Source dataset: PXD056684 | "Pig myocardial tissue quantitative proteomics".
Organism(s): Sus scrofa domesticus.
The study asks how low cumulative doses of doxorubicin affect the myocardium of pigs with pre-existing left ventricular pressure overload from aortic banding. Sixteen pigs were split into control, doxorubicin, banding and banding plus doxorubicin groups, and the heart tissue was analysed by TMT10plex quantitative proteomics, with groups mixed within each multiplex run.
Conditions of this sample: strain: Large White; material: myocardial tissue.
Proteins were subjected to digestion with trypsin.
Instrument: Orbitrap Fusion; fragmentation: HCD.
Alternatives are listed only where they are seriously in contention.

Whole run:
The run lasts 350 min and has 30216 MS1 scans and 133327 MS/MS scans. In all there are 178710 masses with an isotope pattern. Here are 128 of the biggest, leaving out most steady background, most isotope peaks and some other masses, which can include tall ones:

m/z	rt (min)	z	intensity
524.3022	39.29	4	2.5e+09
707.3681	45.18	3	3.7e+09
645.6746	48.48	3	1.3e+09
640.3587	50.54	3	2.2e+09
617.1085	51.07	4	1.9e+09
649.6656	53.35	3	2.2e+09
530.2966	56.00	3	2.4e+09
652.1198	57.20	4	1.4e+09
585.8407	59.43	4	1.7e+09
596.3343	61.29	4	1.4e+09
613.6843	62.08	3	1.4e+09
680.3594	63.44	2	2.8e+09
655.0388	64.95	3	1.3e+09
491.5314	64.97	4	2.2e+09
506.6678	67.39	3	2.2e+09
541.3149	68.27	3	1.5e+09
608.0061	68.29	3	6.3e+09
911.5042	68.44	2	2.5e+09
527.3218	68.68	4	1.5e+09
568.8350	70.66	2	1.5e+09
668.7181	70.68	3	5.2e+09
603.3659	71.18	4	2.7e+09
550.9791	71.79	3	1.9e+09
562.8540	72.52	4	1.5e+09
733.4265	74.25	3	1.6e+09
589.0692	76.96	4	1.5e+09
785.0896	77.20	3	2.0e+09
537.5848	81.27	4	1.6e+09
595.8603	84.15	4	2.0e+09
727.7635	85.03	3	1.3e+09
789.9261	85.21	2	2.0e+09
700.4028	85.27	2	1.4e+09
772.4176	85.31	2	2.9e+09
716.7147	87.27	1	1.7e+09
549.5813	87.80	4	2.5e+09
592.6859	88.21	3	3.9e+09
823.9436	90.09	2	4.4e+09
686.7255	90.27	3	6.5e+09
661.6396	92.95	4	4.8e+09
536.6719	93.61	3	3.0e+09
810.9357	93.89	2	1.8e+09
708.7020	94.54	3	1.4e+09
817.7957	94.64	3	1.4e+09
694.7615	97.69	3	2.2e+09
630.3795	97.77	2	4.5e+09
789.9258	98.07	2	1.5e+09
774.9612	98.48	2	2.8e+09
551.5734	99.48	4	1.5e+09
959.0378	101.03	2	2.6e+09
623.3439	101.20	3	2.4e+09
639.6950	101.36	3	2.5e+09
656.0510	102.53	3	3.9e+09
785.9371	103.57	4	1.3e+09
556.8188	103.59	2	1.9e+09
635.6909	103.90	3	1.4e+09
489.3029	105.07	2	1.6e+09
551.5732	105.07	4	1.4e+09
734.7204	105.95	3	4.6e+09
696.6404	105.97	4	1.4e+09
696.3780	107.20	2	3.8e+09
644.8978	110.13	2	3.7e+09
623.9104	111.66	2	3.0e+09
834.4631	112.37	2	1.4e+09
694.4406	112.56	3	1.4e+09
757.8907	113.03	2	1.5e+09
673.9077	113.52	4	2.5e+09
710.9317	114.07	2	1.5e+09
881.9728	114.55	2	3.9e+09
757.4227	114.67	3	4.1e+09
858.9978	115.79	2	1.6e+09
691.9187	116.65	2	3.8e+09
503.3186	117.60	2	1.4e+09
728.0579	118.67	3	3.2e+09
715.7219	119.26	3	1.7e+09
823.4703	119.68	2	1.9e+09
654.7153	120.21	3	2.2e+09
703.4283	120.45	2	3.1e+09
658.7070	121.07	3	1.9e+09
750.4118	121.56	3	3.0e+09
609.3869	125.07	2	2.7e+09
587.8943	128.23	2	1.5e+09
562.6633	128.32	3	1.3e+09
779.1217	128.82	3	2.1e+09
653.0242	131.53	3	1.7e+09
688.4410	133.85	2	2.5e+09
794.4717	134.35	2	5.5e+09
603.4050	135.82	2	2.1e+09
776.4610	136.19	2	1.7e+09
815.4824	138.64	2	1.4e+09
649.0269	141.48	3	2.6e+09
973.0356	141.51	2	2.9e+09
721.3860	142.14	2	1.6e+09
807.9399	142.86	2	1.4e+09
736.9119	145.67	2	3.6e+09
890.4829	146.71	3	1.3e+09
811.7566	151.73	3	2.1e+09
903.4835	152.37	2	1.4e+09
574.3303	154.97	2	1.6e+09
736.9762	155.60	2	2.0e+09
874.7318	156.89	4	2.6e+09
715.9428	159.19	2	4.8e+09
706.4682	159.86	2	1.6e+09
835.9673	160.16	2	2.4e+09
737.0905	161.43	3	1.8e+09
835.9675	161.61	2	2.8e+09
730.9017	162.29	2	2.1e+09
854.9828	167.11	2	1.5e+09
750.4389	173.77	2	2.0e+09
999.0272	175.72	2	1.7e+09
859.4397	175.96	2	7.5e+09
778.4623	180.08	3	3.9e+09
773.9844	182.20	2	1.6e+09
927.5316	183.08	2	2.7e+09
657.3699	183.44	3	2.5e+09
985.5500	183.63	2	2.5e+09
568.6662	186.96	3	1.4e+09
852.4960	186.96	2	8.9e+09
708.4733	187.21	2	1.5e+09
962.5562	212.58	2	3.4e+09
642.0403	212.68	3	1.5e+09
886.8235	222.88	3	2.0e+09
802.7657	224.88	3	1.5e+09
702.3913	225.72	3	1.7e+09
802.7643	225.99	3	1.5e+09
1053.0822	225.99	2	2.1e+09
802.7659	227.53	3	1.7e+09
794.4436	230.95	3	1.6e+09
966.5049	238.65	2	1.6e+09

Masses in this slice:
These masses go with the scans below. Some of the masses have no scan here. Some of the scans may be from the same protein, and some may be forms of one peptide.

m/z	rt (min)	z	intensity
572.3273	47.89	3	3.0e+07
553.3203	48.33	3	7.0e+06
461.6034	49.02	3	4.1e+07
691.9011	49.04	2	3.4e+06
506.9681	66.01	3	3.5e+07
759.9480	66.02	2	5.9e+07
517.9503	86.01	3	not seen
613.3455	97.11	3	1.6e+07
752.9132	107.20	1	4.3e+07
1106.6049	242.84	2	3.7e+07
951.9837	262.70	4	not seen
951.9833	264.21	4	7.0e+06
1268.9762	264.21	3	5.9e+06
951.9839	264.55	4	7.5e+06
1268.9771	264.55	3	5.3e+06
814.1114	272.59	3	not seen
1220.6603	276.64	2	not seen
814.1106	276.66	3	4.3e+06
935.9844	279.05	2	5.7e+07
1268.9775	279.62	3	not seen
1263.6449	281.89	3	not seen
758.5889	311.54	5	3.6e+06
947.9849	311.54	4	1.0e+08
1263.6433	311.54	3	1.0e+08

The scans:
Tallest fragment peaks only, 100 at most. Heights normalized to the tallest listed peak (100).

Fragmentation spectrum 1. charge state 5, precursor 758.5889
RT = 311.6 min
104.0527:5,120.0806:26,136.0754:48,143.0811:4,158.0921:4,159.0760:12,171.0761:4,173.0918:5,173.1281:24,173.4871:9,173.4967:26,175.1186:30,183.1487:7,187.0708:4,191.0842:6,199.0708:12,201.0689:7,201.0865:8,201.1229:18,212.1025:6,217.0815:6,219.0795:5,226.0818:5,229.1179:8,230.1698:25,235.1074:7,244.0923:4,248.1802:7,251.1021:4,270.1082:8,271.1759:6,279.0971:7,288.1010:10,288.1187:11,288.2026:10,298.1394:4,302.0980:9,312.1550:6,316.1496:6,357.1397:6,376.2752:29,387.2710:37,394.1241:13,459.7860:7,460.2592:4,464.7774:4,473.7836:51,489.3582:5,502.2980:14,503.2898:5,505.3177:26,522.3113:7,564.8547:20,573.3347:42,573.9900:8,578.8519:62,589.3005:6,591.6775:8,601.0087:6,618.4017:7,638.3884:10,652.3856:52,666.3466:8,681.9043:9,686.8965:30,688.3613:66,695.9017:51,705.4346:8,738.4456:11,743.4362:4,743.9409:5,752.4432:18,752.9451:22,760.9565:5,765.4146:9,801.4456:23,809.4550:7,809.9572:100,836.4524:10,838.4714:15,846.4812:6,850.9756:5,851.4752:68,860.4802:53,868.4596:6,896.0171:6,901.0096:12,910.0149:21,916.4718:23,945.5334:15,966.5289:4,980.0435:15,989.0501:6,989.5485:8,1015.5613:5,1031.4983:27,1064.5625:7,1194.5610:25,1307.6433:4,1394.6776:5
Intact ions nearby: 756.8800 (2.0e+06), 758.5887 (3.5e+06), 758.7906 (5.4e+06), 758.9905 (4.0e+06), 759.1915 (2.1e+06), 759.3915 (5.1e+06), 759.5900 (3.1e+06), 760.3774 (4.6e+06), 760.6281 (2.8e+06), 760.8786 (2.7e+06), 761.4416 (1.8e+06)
Call: (+229.16)-TEEK(+229.16)PIFSLDTVASAESMSIYDDIDADVLR (very strong)
Protein: ATP synthase subunit gamma (ATP5C1, A0A0B8RW24)
Ion assignments: Imm-M = 104.0527 | Imm-F = 120.0806 | Imm-Y = 136.0754 | y1-NH3+ = 158.0921 | int AS = 159.0760 | int AE-CO = 173.0918 | int SL-CO = 173.1281 | y1+ = 175.1186 | int DA = 187.0708 | int SM-CO = 191.0842 | int DT-H2O = 199.0708 | int SM-H2O = 201.0689 | int AE = 201.0865 | int SL = 201.1229 | int DT = 217.0815 | int SM = 219.0795 | int LD = 229.1179 | intact tag = 230.1698 | int FS = 235.1074 | int YD-CO = 251.1021 | int SAE-H2O = 270.1082 | y2-NH3+ = 271.1759 | int YD = 279.0971 | int SAE = 288.1187 | y2+ = 288.2026 | int SLD-H2O = 298.1394 | int DAD = 302.0980 | int SLD = 316.1496 | y3+ = 387.2710 | int YDD = 394.1241 | b2+ = 460.2592 | b4-H2O++ = 464.7774 | b4++ = 473.7836 | y4+ = 502.2980 | b5++ = 522.3113 | y5+ = 573.3347 | b6++ = 578.8519 | b3+ = 589.3005 | b7++ = 652.3856 | b8-H2O++ = 686.8965 | y6+ = 688.3613 | b8++ = 695.9017 | b9-H2O++ = 743.4362 | b9-H2O++ isotope = 743.9409 | b9++ = 752.4432 | b9++ isotope = 752.9451 | y7+ = 801.4456 | b10++ = 809.9572 | b11-H2O++ = 851.4752 | b11++ = 860.4802 | b12-H2O++ = 901.0096 | b12++ = 910.0149 | y8+ = 916.4718 | b13++ = 945.5334 | b14-H2O++ = 980.0435 | b14++ = 989.0501 | b14++ isotope = 989.5485 | b15-H2O++ = 1015.5613 | y9+ = 1031.4983 | y10+ = 1194.5610 | y11+ = 1307.6433 | y12+ = 1394.6776

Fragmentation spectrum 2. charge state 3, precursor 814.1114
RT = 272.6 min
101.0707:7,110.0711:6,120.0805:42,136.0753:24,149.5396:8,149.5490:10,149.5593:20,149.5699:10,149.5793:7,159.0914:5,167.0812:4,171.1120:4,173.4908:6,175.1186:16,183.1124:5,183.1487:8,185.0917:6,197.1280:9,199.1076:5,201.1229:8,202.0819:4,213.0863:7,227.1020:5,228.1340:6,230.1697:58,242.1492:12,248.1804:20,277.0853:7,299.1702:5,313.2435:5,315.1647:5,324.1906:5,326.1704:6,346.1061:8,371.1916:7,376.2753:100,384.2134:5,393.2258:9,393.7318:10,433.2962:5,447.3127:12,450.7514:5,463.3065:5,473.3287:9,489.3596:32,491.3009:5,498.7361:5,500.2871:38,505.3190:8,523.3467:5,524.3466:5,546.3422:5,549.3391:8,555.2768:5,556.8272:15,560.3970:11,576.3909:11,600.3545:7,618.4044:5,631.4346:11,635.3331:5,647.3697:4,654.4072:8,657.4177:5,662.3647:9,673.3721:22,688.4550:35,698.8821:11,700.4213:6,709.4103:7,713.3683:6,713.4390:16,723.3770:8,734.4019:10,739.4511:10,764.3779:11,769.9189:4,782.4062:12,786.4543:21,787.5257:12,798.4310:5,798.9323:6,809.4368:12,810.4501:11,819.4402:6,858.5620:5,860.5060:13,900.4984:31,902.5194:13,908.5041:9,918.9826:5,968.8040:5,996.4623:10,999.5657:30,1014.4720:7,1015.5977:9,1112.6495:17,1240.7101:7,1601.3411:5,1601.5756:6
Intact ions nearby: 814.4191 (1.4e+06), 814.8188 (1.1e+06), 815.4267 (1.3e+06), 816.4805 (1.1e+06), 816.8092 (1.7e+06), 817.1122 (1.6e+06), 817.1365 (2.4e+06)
Call: (+229.16)-NYQEYSLANIIYYSLK(+229.16) (very strong)
Protein: ATP synthase subunit gamma (ATP5C1, A0A0B8RW24)
Ion assignments: Imm-Q = 101.0707 | Imm-Y = 136.0753 | intact tag = 230.1697 | int LAN = 299.1702 | y1+ = 376.2753 | y2+ = 489.3596 | y3+ = 576.3909 | b3+ = 635.3331 | y4+ = 739.4511 | b4+ = 764.3779 | y5+ = 902.5194 | b6-H2O+ = 996.4623 | b6+ = 1014.4720 | y6+ = 1015.5977

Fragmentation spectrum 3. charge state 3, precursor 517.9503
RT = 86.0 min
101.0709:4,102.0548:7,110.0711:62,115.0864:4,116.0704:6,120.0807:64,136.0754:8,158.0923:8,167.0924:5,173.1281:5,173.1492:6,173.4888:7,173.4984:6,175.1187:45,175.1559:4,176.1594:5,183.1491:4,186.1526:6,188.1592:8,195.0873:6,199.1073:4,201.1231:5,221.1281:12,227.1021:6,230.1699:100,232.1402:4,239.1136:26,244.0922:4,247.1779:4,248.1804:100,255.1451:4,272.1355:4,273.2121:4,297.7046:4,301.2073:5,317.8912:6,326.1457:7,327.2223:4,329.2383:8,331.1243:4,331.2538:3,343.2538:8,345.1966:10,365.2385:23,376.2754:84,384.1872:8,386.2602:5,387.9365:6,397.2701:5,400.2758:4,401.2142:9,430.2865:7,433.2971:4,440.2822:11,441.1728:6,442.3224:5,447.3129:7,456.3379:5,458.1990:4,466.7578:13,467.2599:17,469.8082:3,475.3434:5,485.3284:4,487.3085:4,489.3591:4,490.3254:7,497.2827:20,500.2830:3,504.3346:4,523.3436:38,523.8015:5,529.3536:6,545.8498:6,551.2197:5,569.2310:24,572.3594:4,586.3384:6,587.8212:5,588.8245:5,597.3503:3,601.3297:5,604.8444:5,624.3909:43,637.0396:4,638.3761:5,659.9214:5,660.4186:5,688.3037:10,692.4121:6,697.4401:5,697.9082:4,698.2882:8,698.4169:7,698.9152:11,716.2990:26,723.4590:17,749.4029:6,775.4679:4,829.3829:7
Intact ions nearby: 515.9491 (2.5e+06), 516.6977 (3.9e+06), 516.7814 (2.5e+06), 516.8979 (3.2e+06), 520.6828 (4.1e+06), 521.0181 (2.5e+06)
Call: THSDQFLVTFK(+229.16) (very strong)
Protein: ATP synthase subunit gamma (ATP5C1, A0A0B8RW24)
Ion assignments: Imm-Q = 101.0709 | Imm-H = 110.0711 | Imm-F = 120.0807 | intact tag = 230.1699 | b2+ = 239.1136 | b3+ = 326.1457 | int SDQ = 331.1243 | y1+ = 376.2754 | b4+ = 441.1728 | y2+ = 523.3436 | b5-H2O+ = 551.2197 | b5+ = 569.2310 | y8-H2O++ = 604.8444 | y3+ = 624.3909 | a6+ = 688.3037 | b6-H2O+ = 698.2882 | b6+ = 716.2990 | y4+ = 723.4590 | b7+ = 829.3829

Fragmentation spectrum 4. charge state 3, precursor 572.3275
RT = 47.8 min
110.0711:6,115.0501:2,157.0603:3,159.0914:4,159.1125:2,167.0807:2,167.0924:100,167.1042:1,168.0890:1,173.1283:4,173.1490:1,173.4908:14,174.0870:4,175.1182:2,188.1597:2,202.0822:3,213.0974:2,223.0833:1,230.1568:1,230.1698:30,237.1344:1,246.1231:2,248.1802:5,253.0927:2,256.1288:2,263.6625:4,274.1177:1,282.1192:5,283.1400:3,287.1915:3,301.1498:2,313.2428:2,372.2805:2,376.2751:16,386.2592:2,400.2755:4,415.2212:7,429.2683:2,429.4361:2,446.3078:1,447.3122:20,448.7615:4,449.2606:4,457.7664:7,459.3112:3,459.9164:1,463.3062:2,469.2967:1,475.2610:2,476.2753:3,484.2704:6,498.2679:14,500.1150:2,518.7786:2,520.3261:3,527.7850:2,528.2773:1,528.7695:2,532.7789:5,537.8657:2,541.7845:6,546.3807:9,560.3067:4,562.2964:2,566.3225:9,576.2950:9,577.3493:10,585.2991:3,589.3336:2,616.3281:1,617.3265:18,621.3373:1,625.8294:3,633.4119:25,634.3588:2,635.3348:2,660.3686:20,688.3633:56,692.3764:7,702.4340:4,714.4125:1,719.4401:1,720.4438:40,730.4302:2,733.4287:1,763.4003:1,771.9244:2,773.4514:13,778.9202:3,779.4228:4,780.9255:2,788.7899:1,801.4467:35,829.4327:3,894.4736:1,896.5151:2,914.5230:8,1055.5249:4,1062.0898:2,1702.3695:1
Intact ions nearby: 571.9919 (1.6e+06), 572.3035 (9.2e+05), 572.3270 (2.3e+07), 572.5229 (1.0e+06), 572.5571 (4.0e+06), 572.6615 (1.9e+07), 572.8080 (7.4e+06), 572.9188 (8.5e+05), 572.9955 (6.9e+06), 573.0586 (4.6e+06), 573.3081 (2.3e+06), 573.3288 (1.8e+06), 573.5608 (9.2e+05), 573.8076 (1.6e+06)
Call: (+229.16)-GLC(+57.02)GAIH(+57.02)SSVAK(+229.16) (strong)
Protein: ATP synthase subunit gamma (ATP5C1, A0A0B8RW24)
Ion assignments: Imm-H = 110.0711 | intact tag = 230.1698 | int H(+57.02)S = 282.1192 | b1+ = 287.1915 | a2+ = 372.2805 | y1+ = 376.2751 | b2+ = 400.2755 | y2+ = 447.3122 | y6-H2O++ = 448.7615 | y6-H2O++ isotope = 449.2606 | y6++ = 457.7664 | b7++ = 498.2679 | b8-H2O++ = 532.7789 | b8++ = 541.7845 | y3+ = 546.3807 | b3+ = 560.3067 | precursor-H2O+++ = 566.3225 | b9-H2O++ = 576.2950 | b9++ = 585.2991 | a4+ = 589.3336 | b4+ = 617.3265 | b10-H2O++ = 625.8294 | y4+ = 633.4119 | a5+ = 660.3686 | b5+ = 688.3633 | y5-H2O+ = 702.4340 | y5+ = 720.4438 | a6+ = 773.4514 | b6+ = 801.4467 | y6-H2O+ = 896.5151 | y6+ = 914.5230

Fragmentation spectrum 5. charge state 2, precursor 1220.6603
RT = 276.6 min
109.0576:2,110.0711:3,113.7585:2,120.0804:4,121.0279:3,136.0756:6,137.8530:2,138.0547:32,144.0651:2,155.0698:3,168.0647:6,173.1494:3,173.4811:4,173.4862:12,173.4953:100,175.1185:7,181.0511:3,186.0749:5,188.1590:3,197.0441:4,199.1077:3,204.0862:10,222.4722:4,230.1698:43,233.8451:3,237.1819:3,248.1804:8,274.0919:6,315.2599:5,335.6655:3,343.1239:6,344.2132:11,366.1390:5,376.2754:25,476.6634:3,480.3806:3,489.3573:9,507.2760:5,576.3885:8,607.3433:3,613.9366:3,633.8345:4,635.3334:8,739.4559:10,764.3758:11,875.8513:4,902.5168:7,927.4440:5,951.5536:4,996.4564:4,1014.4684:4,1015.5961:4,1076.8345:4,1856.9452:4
The same neutral mass as scan 2, in a different charge state, but 4 min later. Shared peaks include scan 2's b4+, b6+, y1+, y2+, y3+, y4+, y5+ and y6+.
Call: (+229.16)-NYQEYSLANIIYYSLK(+229.16) (very strong)
Protein: ATP synthase subunit gamma (ATP5C1, A0A0B8RW24)
Ion assignments: Imm-Y = 136.0756 | intact tag = 230.1698 | b1+ = 344.2132 | y1+ = 376.2754 | y2+ = 489.3573 | b2+ = 507.2760 | y3+ = 576.3885 | a3+ = 607.3433 | b3+ = 635.3334 | y4+ = 739.4559 | b4+ = 764.3758 | y5+ = 902.5168 | b5+ = 927.4440 | b6-H2O+ = 996.4564 | b6+ = 1014.4684 | y6+ = 1015.5961

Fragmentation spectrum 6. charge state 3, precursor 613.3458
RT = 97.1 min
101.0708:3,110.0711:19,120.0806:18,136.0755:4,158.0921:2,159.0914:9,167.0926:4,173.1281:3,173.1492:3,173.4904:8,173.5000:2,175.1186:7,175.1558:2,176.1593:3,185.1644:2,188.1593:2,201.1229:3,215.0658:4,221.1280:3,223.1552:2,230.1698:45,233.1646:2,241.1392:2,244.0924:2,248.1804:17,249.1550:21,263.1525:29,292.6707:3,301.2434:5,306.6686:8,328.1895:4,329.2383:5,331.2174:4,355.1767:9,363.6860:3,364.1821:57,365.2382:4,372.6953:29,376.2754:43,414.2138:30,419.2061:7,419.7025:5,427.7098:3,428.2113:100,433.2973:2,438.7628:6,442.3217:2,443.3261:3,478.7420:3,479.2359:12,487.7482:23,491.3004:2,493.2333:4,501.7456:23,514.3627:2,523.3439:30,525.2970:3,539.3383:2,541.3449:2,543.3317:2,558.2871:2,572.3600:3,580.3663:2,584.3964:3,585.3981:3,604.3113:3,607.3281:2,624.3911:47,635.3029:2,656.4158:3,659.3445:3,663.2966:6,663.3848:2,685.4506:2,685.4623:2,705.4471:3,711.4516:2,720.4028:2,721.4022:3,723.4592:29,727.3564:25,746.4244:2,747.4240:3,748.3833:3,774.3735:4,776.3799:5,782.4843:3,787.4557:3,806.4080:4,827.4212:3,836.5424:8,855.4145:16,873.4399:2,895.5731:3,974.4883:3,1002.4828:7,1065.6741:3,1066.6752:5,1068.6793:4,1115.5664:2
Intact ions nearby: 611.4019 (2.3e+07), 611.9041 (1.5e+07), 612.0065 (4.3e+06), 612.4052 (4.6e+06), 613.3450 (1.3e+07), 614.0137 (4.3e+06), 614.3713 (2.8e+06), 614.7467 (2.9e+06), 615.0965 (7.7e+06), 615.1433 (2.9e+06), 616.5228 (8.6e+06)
Relative to scan 3, this peptide measures about 286.19 Da heavier. Shared peaks include that scan's y1+, y2+, y3+ and y4+. Shifted by that mass: scan 3's b2+ to 525.2970, b4+ to 727.3564, b5+ to 855.4145, b6+ to 1002.4828, b7+ to 1115.5664.
Call: (+229.16)-TH(+57.02)SDQFLVTFK(+229.16) (strong)
Protein: ATP synthase subunit gamma (ATP5C1, A0A0B8RW24)
Ion assignments: Imm-Q = 101.0708 | Imm-H = 110.0711 | Imm-F = 120.0806 | int VT-CO = 173.1281 | int VT = 201.1229 | intact tag = 230.1698 | int DQ = 244.0924 | b2++ = 263.1525 | b3++ = 306.6686 | b1+ = 331.2174 | b4-H2O++ = 355.1767 | b4++ = 364.1821 | y1+ = 376.2754 | b5-H2O++ = 419.2061 | b5-NH3++ = 419.7025 | b5++ = 428.2113 | b6-NH3++ = 493.2333 | b6++ = 501.7456 | y2+ = 523.3439 | b2+ = 525.2970 | b7++ = 558.2871 | y3+ = 624.3911 | y4-H2O+ = 705.4471 | y4+ = 723.4592 | b4+ = 727.3564 | a5+ = 827.4212 | y5+ = 836.5424 | b5+ = 855.4145 | a6+ = 974.4883 | b6+ = 1002.4828 | b7+ = 1115.5664

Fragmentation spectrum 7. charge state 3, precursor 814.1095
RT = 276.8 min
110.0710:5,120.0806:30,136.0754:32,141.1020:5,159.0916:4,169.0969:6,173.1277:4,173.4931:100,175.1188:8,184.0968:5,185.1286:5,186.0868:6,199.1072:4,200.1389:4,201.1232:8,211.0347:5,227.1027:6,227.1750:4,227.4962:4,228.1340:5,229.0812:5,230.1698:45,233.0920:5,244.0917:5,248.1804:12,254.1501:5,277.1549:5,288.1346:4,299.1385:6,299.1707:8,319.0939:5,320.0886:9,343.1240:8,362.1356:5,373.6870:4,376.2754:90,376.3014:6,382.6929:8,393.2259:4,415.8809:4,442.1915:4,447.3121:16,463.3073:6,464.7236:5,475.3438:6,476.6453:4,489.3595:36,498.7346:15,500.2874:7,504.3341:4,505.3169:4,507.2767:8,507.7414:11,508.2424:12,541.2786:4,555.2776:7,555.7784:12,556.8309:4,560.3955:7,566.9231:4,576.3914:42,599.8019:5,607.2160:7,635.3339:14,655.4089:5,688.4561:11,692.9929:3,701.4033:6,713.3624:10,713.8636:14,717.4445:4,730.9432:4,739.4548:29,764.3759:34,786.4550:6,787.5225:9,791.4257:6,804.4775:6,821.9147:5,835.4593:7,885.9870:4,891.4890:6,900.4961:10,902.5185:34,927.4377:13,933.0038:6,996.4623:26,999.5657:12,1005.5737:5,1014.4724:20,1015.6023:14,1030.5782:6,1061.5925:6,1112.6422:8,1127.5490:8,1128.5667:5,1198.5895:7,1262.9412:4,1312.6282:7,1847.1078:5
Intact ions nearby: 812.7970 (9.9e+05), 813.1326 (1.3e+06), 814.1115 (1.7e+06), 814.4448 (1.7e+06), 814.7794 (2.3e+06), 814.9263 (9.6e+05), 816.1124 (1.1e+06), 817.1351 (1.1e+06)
Same neutral mass as scan 5, at another charge and at about the same time. Recurring here: that scan's b5+, b6+, y1+, y2+, y3+, y4+, y5+ and y6+.
Call: (+229.16)-NYQEYSLANIIYYSLK(+229.16) (very strong)
Protein: ATP synthase subunit gamma (ATP5C1, A0A0B8RW24)
Ion assignments: Imm-Y = 136.0754 | intact tag = 230.1698 | int LAN = 299.1707 | y1+ = 376.2754 | y2+ = 489.3595 | b2+ = 507.2767 | y3+ = 576.3914 | b3+ = 635.3339 | y4+ = 739.4548 | b4+ = 764.3759 | y5+ = 902.5185 | b5+ = 927.4377 | b6-H2O+ = 996.4623 | b6+ = 1014.4724 | y6+ = 1015.6023 | b7+ = 1127.5490 | b8+ = 1198.5895 | b9+ = 1312.6282

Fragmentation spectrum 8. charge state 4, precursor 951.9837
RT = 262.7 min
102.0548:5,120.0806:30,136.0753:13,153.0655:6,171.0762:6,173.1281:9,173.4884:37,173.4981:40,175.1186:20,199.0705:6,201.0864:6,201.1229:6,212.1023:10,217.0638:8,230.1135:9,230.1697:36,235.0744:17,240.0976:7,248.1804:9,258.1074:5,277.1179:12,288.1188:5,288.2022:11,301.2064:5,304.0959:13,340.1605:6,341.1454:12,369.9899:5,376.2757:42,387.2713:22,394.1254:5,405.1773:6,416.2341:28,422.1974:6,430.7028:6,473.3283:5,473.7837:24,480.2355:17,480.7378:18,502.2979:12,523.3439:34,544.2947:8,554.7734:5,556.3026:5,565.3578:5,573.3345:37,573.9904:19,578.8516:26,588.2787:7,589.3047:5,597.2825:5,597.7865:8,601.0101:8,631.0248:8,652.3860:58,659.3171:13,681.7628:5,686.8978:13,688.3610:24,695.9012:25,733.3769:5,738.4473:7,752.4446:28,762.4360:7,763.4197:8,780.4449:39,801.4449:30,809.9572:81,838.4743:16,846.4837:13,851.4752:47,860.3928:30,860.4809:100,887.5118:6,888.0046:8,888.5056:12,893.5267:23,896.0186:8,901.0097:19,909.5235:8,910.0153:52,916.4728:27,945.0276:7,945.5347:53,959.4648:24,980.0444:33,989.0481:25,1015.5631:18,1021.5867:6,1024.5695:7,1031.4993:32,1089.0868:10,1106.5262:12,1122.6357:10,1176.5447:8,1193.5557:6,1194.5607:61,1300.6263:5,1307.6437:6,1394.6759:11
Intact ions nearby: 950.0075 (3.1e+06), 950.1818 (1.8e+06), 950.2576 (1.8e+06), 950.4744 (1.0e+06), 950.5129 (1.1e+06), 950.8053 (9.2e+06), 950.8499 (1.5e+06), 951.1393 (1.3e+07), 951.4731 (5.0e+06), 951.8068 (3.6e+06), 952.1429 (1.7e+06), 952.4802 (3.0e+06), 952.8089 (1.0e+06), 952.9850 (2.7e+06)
Compared with scan 1, this peptide measures about 16.00 Da heavier. Recurring here: that scan's y5+, y6+, y7+, y8+, y9+, y10+, y11+ and y12+.
Call: (+229.16)-TEEK(+229.16)PIFSLDTVASAESM(+15.99)SIYDDIDADVLR (very strong)
Protein: ATP synthase subunit gamma (ATP5C1, A0A0B8RW24)
Ion assignments: Imm-E = 102.0548 | Imm-F = 120.0806 | Imm-Y = 136.0753 | int SL-CO = 173.1281 | y1+ = 175.1186 | int AE = 201.0864 | int SL = 201.1229 | int ASA-H2O = 212.1023 | int SM(+15.99)-H2O = 217.0638 | int ASA = 230.1135 | intact tag = 230.1697 | int SM(+15.99) = 235.0744 | int SAE = 288.1188 | y2+ = 288.2022 | y3+ = 387.2713 | int YDD = 394.1254 | b4++ = 473.7837 | y4+ = 502.2979 | y5-NH3+ = 556.3026 | y5+ = 573.3345 | b6++ = 578.8516 | b3+ = 589.3047 | y10++ = 597.7865 | b7++ = 652.3860 | b8-H2O++ = 686.8978 | y6+ = 688.3610 | b8++ = 695.9012 | b9++ = 752.4446 | y7+ = 801.4449 | b10++ = 809.9572 | b11-H2O++ = 851.4752 | b11++ = 860.4809 | b12-H2O++ = 901.0097 | b12++ = 910.0153 | y8+ = 916.4728 | b13++ = 945.5347 | b14-H2O++ = 980.0444 | b14++ = 989.0481 | b15-H2O++ = 1015.5631 | b15++ = 1024.5695 | y9+ = 1031.4993 | b16++ = 1089.0868 | y10-H2O+ = 1176.5447 | y10+ = 1194.5607 | y11+ = 1307.6437 | y12+ = 1394.6759

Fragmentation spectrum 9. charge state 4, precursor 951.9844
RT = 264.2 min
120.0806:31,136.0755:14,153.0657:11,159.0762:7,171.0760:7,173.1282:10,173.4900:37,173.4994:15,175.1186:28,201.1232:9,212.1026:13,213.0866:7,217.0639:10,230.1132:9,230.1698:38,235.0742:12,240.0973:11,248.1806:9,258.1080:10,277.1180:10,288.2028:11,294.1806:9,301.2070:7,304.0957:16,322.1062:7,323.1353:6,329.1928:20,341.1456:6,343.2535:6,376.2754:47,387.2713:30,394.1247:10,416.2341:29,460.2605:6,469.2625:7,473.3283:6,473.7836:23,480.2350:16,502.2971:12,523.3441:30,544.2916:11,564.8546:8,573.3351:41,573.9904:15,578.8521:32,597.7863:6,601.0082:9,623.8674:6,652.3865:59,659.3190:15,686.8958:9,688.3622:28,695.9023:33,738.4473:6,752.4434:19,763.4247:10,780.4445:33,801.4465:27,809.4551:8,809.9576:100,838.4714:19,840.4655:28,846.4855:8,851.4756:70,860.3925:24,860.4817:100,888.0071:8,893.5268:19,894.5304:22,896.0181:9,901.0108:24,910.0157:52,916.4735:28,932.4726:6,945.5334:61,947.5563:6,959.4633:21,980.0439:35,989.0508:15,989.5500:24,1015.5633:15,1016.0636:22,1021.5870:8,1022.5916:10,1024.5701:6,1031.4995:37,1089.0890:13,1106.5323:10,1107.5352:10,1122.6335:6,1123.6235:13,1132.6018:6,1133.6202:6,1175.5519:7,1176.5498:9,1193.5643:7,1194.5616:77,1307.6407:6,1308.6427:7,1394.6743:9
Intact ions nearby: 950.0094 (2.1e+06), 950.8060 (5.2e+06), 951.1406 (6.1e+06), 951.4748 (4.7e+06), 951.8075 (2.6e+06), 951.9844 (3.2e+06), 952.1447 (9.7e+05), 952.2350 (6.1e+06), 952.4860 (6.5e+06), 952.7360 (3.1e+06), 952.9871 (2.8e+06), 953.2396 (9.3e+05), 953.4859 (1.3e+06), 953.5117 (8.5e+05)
Same precursor as scan 8. Shared peaks include that scan's y6+, y7+, y8+, y9+, y10+, y10++, y11+ and y12+.
Call: (+229.16)-TEEK(+229.16)PIFSLDTVASAESM(+15.99)SIYDDIDADVLR (very strong)
Protein: ATP synthase subunit gamma (ATP5C1, A0A0B8RW24)
Ion assignments: Imm-F = 120.0806 | Imm-Y = 136.0755 | int AS = 159.0762 | int SL-CO = 173.1282 | y1+ = 175.1186 | int SL = 201.1232 | int ASA-H2O = 212.1026 | int SM(+15.99)-H2O = 217.0639 | int ASA = 230.1132 | intact tag = 230.1698 | int SM(+15.99) = 235.0742 | y2+ = 288.2028 | int SM(+15.99)S-H2O = 304.0957 | int SM(+15.99)S = 322.1062 | y3+ = 387.2713 | int YDD = 394.1247 | b2+ = 460.2605 | b4++ = 473.7836 | y4+ = 502.2971 | y5+ = 573.3351 | b6++ = 578.8521 | y10++ = 597.7863 | b7++ = 652.3865 | b8-H2O++ = 686.8958 | y6+ = 688.3622 | b8++ = 695.9023 | b9++ = 752.4434 | y7+ = 801.4465 | b10++ = 809.9576 | b11-H2O++ = 851.4756 | b11++ = 860.4817 | b12-H2O++ = 901.0108 | b12++ = 910.0157 | y8+ = 916.4735 | b13++ = 945.5334 | b14-H2O++ = 980.0439 | b14++ = 989.0508 | b14++ isotope = 989.5500 | b15-H2O++ = 1015.5633 | b15-NH3++ = 1016.0636 | b15++ = 1024.5701 | y9+ = 1031.4995 | b16++ = 1089.0890 | b17++ = 1132.6018 | y10-H2O+ = 1176.5498 | y10+ = 1194.5616 | y11+ = 1307.6407 | y11+ isotope = 1308.6427 | y12+ = 1394.6743

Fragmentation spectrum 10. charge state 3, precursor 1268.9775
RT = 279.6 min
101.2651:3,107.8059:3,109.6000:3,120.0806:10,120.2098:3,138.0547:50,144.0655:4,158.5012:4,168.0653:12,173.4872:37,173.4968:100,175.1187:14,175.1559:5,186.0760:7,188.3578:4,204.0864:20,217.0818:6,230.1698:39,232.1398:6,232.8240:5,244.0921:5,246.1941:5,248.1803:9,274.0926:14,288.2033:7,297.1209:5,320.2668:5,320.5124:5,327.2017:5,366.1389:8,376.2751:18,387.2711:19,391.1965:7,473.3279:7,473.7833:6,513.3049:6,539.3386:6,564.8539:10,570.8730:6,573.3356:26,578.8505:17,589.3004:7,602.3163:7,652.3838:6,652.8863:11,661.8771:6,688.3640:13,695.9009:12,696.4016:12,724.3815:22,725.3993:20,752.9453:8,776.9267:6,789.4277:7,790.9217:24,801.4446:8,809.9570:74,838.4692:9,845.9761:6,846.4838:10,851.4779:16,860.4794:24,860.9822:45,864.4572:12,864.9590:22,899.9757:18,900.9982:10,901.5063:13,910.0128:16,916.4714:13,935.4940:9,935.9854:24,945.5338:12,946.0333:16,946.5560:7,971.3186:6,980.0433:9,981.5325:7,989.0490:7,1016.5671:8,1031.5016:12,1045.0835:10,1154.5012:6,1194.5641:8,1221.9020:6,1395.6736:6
Same neutral mass as scan 9, in a different charge state, but 15 min later. Recurring here: that scan's y2+, y3+, y5+, y6+, y7+, y8+, y9+ and y10+.
Call: (+229.16)-TEEK(+229.16)PIFSLDTVASAESM(+15.99)SIYDDIDADVLR (very strong)
Protein: ATP synthase subunit gamma (ATP5C1, A0A0B8RW24)
Ion assignments: Imm-F = 120.0806 | y1+ = 175.1187 | intact tag = 230.1698 | y2+ = 288.2033 | y3+ = 387.2711 | b4++ = 473.7833 | b5-H2O++ = 513.3049 | y5+ = 573.3356 | b6++ = 578.8505 | b3+ = 589.3004 | b7++ = 652.3838 | y6+ = 688.3640 | b8++ = 695.9009 | b8++ isotope = 696.4016 | y7+ = 801.4446 | b10++ = 809.9570 | b11-H2O++ = 851.4779 | b11++ = 860.4794 | b11++ isotope = 860.9822 | b12-NH3++ = 901.5063 | b12++ = 910.0128 | y8+ = 916.4714 | b13++ = 945.5338 | b13++ isotope = 946.0333 | b4+ = 946.5560 | b14-H2O++ = 980.0433 | b14++ = 989.0490 | y9+ = 1031.5016 | y10+ = 1194.5641

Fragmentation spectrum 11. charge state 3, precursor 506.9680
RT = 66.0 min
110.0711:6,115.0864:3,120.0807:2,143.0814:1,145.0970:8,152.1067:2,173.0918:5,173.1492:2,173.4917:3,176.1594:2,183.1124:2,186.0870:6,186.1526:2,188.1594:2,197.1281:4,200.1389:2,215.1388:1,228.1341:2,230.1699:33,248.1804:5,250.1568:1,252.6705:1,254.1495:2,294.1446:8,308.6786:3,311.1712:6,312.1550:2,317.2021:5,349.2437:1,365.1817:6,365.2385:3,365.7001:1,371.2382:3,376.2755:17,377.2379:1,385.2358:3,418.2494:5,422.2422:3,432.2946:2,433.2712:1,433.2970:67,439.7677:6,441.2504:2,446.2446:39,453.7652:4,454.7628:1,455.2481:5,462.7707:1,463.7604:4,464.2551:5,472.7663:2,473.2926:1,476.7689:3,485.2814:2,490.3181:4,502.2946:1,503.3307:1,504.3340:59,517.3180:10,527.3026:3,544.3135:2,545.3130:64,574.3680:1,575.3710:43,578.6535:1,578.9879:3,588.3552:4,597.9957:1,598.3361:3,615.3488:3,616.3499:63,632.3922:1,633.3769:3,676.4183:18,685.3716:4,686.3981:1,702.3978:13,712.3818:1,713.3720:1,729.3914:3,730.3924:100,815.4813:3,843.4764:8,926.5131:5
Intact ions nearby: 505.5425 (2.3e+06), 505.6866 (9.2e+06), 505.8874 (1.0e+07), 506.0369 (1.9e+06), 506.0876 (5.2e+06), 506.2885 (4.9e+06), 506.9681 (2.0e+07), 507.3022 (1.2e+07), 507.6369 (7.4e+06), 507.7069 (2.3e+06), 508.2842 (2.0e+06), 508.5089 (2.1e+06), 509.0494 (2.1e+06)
Call: (+229.16)-SEVANLTAAGK(+229.16) (very strong)
Protein: ATP synthase subunit gamma (ATP5C1, A0A0B8RW24)
Ion assignments: int AA-CO = 115.0864 | int AA = 143.0814 | int TA-CO = 145.0970 | int TA = 173.0918 | int AN = 186.0870 | int LT-H2O = 197.1281 | int NL-CO = 200.1389 | int LT = 215.1388 | int NL = 228.1341 | intact tag = 230.1699 | y3++ = 252.6705 | b1+ = 317.2021 | y1+ = 376.2755 | a2+ = 418.2494 | y2+ = 433.2970 | b2+ = 446.2446 | y3+ = 504.3340 | a3+ = 517.3180 | b3-H2O+ = 527.3026 | b3+ = 545.3130 | y4+ = 575.3710 | a4+ = 588.3552 | b4-H2O+ = 598.3361 | b4+ = 616.3499 | y5+ = 676.4183 | a5+ = 702.3978 | b5-H2O+ = 712.3818 | b5-NH3+ = 713.3720 | b5+ = 730.3924 | a6+ = 815.4813 | b6+ = 843.4764 | b7-H2O+ = 926.5131

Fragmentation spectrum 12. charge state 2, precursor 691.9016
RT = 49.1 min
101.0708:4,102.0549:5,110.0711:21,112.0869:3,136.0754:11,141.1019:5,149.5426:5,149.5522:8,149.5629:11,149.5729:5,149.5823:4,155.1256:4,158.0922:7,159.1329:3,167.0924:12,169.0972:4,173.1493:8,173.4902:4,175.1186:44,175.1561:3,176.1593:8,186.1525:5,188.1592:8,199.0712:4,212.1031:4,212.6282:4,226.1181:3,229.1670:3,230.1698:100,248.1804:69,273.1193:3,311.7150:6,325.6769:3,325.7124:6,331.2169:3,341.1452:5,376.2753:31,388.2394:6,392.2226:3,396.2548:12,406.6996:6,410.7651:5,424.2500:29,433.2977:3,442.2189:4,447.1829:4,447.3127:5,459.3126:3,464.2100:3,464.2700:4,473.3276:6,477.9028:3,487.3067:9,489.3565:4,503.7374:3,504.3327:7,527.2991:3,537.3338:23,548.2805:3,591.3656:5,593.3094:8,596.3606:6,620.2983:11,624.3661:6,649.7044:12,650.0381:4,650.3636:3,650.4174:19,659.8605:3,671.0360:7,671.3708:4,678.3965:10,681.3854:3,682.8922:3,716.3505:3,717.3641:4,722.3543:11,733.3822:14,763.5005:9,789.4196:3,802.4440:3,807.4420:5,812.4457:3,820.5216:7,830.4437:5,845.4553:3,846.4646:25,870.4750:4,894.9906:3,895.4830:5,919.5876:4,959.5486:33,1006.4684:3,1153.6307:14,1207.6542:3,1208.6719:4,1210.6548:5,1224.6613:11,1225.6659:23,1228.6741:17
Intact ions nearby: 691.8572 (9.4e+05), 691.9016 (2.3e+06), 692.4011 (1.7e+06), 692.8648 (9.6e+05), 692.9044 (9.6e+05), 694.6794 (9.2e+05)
Call: (+229.16)-H(+57.02)LIIGVSSDR (strong)
Protein: ATP synthase subunit gamma (ATP5C1, A0A0B8RW24)
Ion assignments: Imm-H = 110.0711 | Imm-R-NH3 = 112.0869 | y1-NH3+ = 158.0922 | y1+ = 175.1186 | intact tag = 230.1698 | y2-NH3+ = 273.1193 | a1+ = 396.2548 | b5++ = 410.7651 | b1+ = 424.2500 | y4-NH3+ = 447.1829 | y4+ = 464.2100 | b2+ = 537.3338 | y6+ = 620.2983 | b3+ = 650.4174 | precursor-H2O++ = 682.8922 | y7-NH3+ = 716.3505 | y7+ = 733.3822 | b4+ = 763.5005 | b5+ = 820.5216 | y8+ = 846.4646 | b6+ = 919.5876 | y9+ = 959.5486 | b9+ = 1208.6719

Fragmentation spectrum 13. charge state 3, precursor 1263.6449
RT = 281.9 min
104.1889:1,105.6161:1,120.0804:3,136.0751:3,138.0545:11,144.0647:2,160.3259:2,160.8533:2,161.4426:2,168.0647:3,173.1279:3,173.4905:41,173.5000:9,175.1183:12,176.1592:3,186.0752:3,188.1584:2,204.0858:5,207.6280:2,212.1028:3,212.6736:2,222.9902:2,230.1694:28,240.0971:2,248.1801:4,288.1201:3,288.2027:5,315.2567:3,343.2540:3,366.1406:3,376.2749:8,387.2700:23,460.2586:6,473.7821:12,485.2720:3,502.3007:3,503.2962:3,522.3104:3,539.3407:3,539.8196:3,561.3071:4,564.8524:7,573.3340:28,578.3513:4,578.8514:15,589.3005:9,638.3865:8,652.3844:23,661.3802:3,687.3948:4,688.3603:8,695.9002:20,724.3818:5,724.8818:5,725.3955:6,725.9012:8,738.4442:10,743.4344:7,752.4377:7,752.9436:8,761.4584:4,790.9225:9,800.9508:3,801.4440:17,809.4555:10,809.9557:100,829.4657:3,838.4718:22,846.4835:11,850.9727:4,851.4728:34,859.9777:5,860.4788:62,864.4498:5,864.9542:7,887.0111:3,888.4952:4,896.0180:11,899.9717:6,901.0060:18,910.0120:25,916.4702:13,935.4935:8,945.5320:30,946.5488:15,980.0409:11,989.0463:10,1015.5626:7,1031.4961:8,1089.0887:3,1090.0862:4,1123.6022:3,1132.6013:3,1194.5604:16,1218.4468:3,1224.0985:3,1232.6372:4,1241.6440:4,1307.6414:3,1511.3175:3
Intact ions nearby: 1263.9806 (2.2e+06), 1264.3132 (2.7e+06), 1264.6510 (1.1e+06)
Same neutral mass as scan 1, at another charge, but 30 min earlier. Recurring here: scan 1's y4+, y5+, y6+, y7+, y8+, y9+, y10+ and y11+.
Call: (+229.16)-TEEK(+229.16)PIFSLDTVASAESMSIYDDIDADVLR (very strong)
Protein: ATP synthase subunit gamma (ATP5C1, A0A0B8RW24)
Ion assignments: Imm-F = 120.0804 | Imm-Y = 136.0751 | y1+ = 175.1183 | intact tag = 230.1694 | int SAE = 288.1201 | y2+ = 288.2027 | y3+ = 387.2700 | b2+ = 460.2586 | b4++ = 473.7821 | y4-NH3+ = 485.2720 | y4+ = 502.3007 | b5++ = 522.3104 | a3+ = 561.3071 | y5+ = 573.3340 | b6++ = 578.8514 | b3+ = 589.3005 | b7++ = 652.3844 | y6+ = 688.3603 | b8++ = 695.9002 | b9-H2O++ = 743.4344 | b9++ = 752.4377 | b9++ isotope = 752.9436 | b10-H2O++ = 800.9508 | y7+ = 801.4440 | b10++ = 809.9557 | b11-H2O++ = 851.4728 | b11++ = 860.4788 | b12-H2O++ = 901.0060 | b12++ = 910.0120 | y8+ = 916.4702 | b13++ = 945.5320 | b4+ = 946.5488 | b14-H2O++ = 980.0409 | b14++ = 989.0463 | b15-H2O++ = 1015.5626 | y9+ = 1031.4961 | b16++ = 1089.0887 | b17-H2O++ = 1123.6022 | b17++ = 1132.6013 | y10+ = 1194.5604 | b19-H2O++ = 1232.6372 | b19++ = 1241.6440 | y11+ = 1307.6414

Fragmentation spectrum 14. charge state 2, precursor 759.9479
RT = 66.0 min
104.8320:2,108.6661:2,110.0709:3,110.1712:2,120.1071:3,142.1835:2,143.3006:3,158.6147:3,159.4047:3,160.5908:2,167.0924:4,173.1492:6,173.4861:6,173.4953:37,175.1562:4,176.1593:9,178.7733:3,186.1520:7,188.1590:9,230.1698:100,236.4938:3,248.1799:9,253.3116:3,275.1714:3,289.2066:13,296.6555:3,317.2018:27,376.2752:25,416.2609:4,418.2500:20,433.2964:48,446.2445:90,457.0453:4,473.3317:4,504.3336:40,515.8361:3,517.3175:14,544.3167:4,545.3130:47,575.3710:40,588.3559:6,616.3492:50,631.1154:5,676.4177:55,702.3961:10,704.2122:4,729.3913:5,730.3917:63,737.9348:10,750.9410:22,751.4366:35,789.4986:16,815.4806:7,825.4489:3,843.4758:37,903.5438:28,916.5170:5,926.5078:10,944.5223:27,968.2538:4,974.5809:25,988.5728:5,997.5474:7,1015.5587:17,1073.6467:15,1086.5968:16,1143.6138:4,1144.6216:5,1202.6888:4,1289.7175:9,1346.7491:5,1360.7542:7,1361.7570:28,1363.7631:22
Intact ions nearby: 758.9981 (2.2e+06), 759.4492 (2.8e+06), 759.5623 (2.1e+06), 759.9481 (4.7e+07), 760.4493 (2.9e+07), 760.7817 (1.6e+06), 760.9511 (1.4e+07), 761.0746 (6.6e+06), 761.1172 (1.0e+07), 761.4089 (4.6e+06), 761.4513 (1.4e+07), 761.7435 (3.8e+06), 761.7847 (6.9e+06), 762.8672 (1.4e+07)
Same neutral mass as scan 11, at another charge and at about the same time. Shared peaks include that scan's b4+, b5+, b6+, y1+, y2+, y3+, y4+ and y5+.
Call: (+229.16)-SEVANLTAAGK(+229.16) (very strong)
Protein: ATP synthase subunit gamma (ATP5C1, A0A0B8RW24)
Ion assignments: intact tag = 230.1698 | a1+ = 289.2066 | b1+ = 317.2018 | y1+ = 376.2752 | a2+ = 418.2500 | y2+ = 433.2964 | b2+ = 446.2445 | y3+ = 504.3336 | a3+ = 517.3175 | b3+ = 545.3130 | y4+ = 575.3710 | a4+ = 588.3559 | b4+ = 616.3492 | y5+ = 676.4177 | a5+ = 702.3961 | b5+ = 730.3917 | precursor-H2O++ = 750.9410 | precursor-NH3++ = 751.4366 | y6+ = 789.4986 | a6+ = 815.4806 | b6+ = 843.4758 | y7+ = 903.5438 | b7-H2O+ = 926.5078 | b7+ = 944.5223 | y8+ = 974.5809 | b8-H2O+ = 997.5474 | b8+ = 1015.5587 | y9+ = 1073.6467 | b9+ = 1086.5968 | b10+ = 1143.6138 | b10+ isotope = 1144.6216 | y10+ = 1202.6888

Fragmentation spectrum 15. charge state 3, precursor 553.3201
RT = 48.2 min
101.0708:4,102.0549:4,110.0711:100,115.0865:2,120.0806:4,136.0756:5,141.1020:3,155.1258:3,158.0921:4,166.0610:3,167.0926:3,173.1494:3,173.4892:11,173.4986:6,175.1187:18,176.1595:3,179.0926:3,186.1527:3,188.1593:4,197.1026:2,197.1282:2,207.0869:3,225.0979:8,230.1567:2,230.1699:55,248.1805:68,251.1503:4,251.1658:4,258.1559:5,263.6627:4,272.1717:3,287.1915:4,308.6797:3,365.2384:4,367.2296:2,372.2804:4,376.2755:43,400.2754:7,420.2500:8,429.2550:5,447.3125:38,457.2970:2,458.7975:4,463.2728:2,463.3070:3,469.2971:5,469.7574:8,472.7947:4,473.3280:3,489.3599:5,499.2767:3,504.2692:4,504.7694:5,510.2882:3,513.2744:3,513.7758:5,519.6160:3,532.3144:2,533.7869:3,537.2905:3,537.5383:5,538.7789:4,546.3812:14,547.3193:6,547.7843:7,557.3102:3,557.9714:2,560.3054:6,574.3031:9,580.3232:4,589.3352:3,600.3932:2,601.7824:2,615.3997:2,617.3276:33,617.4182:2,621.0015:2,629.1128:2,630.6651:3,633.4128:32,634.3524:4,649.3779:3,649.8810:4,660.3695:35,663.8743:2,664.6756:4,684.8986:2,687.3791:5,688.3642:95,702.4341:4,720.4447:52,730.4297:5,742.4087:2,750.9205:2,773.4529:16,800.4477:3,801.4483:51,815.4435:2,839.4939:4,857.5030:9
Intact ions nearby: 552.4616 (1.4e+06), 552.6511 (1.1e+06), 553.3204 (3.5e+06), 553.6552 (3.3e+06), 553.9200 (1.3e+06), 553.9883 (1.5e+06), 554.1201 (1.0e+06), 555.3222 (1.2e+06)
Against scan 4, the neutral mass is about 57.02 Da lighter. The peaks in common include that scan's b4+, b5+, b6+, y1+, y2+, y3+, y4+ and y5+. Shifted by that mass, divided by the ion's charge: scan 4's b7++ to 469.7574, b8++ to 513.2744, y6+ to 857.5030, y6++ to 429.2550.
Call: (+229.16)-GLC(+57.02)GAIHSSVAK(+229.16) (very strong)
Protein: ATP synthase subunit gamma (ATP5C1, A0A0B8RW24)
Ion assignments: Imm-H = 110.0711 | int HS-CO = 197.1026 | int HS-H2O = 207.0869 | int HS = 225.0979 | intact tag = 230.1699 | int IH = 251.1503 | b1+ = 287.1915 | a2+ = 372.2804 | y1+ = 376.2755 | b2+ = 400.2754 | y6-H2O++ = 420.2500 | y6++ = 429.2550 | y2+ = 447.3125 | b7++ = 469.7574 | b8-H2O++ = 504.2692 | b8-H2O++ isotope = 504.7694 | b8++ = 513.2744 | a3+ = 532.3144 | y3+ = 546.3812 | precursor-H2O+++ = 547.3193 | b9-H2O++ = 547.7843 | b3+ = 560.3054 | a4+ = 589.3352 | y4-H2O+ = 615.3997 | b4+ = 617.3276 | y4+ = 633.4128 | a5+ = 660.3695 | b5+ = 688.3642 | y5-H2O+ = 702.4341 | y5+ = 720.4447 | a6+ = 773.4529 | b6+ = 801.4483 | y6-H2O+ = 839.4939 | y6+ = 857.5030

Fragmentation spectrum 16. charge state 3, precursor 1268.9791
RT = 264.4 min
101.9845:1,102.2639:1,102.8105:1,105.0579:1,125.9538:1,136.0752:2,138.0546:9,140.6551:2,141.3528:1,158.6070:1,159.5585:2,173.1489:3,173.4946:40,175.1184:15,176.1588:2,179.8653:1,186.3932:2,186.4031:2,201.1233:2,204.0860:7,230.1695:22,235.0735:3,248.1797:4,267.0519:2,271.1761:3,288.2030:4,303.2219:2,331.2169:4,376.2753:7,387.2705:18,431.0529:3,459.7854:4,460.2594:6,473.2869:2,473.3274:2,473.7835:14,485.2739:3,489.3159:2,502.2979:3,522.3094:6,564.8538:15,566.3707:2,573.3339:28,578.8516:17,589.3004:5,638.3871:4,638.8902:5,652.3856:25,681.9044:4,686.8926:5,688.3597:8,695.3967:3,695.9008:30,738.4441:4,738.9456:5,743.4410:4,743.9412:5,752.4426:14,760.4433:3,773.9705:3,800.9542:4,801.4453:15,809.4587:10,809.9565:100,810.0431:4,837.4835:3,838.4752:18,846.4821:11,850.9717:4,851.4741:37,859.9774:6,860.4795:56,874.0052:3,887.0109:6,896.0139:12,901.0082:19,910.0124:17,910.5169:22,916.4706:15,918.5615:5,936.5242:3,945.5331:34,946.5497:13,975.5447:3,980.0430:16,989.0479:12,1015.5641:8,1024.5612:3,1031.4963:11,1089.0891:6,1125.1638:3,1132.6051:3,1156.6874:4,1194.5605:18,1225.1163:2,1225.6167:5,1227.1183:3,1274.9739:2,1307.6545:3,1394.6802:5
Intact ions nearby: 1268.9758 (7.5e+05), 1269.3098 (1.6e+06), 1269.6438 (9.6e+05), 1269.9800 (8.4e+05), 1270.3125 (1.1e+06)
The same precursor as scan 10, but 15 min earlier. Recurring here: that scan's y2+, y3+, y5+, y6+, y7+, y8+, y9+ and y10+.
Call: (+229.16)-TEEK(+229.16)PIFSLDTVASAESM(+15.99)SIYDDIDADVLR (very strong)
Protein: ATP synthase subunit gamma (ATP5C1, A0A0B8RW24)
Ion assignments: Imm-Y = 136.0752 | y1+ = 175.1184 | int SL = 201.1233 | intact tag = 230.1695 | int SM(+15.99) = 235.0735 | y2-NH3+ = 271.1761 | y2+ = 288.2030 | a1+ = 303.2219 | b1+ = 331.2169 | y3+ = 387.2705 | b2+ = 460.2594 | b4++ = 473.7835 | y4-NH3+ = 485.2739 | y4+ = 502.2979 | b5++ = 522.3094 | y5+ = 573.3339 | b6++ = 578.8516 | b3+ = 589.3004 | b7++ = 652.3856 | b8-H2O++ = 686.8926 | y6+ = 688.3597 | b8++ = 695.9008 | b9-H2O++ = 743.4410 | b9-H2O++ isotope = 743.9412 | b9++ = 752.4426 | b10-H2O++ = 800.9542 | y7+ = 801.4453 | b10++ = 809.9565 | b11-H2O++ = 851.4741 | b11++ = 860.4795 | b12-H2O++ = 901.0082 | b12++ = 910.0124 | b12++ isotope = 910.5169 | y8+ = 916.4706 | a4+ = 918.5615 | b13-H2O++ = 936.5242 | b13++ = 945.5331 | b4+ = 946.5497 | b14-H2O++ = 980.0430 | b14++ = 989.0479 | b15-H2O++ = 1015.5641 | b15++ = 1024.5612 | y9+ = 1031.4963 | b16++ = 1089.0891 | b17++ = 1132.6051 | b6+ = 1156.6874 | y10+ = 1194.5605 | y11+ = 1307.6545 | y12+ = 1394.6802

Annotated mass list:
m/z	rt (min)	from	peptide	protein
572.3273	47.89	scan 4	(+229.16)-GLC(+57.02)GAIH(+57.02)SSVAK(+229.16)	ATP5C1
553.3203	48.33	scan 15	(+229.16)-GLC(+57.02)GAIHSSVAK(+229.16)	ATP5C1
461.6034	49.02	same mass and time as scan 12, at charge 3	(+229.16)-H(+57.02)LIIGVSSDR	ATP5C1
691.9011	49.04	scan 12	(+229.16)-H(+57.02)LIIGVSSDR	ATP5C1
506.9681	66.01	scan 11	(+229.16)-SEVANLTAAGK(+229.16)	ATP5C1
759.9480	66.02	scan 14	(+229.16)-SEVANLTAAGK(+229.16)	ATP5C1
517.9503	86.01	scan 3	THSDQFLVTFK(+229.16)	ATP5C1
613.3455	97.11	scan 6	(+229.16)-TH(+57.02)SDQFLVTFK(+229.16)	ATP5C1
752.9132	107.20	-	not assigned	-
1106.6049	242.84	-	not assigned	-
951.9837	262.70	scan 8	(+229.16)-TEEK(+229.16)PIFSLDTVASAESM(+15.99)SIYDDIDADVLR	ATP5C1
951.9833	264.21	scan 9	(+229.16)-TEEK(+229.16)PIFSLDTVASAESM(+15.99)SIYDDIDADVLR	ATP5C1
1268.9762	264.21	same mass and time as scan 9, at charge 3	(+229.16)-TEEK(+229.16)PIFSLDTVASAESM(+15.99)SIYDDIDADVLR	ATP5C1
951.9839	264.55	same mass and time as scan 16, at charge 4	(+229.16)-TEEK(+229.16)PIFSLDTVASAESM(+15.99)SIYDDIDADVLR	ATP5C1
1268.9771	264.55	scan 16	(+229.16)-TEEK(+229.16)PIFSLDTVASAESM(+15.99)SIYDDIDADVLR	ATP5C1
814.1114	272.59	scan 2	(+229.16)-NYQEYSLANIIYYSLK(+229.16)	ATP5C1
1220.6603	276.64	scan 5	(+229.16)-NYQEYSLANIIYYSLK(+229.16)	ATP5C1
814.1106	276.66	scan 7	(+229.16)-NYQEYSLANIIYYSLK(+229.16)	ATP5C1
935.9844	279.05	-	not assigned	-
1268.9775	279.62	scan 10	(+229.16)-TEEK(+229.16)PIFSLDTVASAESM(+15.99)SIYDDIDADVLR	ATP5C1
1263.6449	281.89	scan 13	(+229.16)-TEEK(+229.16)PIFSLDTVASAESMSIYDDIDADVLR	ATP5C1
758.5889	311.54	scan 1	(+229.16)-TEEK(+229.16)PIFSLDTVASAESMSIYDDIDADVLR	ATP5C1
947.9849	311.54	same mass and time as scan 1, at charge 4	(+229.16)-TEEK(+229.16)PIFSLDTVASAESMSIYDDIDADVLR	ATP5C1
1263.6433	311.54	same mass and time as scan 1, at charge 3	(+229.16)-TEEK(+229.16)PIFSLDTVASAESMSIYDDIDADVLR	ATP5C1

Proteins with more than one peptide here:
- Scans 1, 2, 3, 4, 5, 6, 7, 8, 9, 10, 11, 12, 13, 14, 15 and 16: 6 peptides of ATP synthase subunit gamma (ATP5C1, A0A0B8RW24). These scans cover residues 91-112, 116-126, 144-154 and 198-243 of its 298 residues.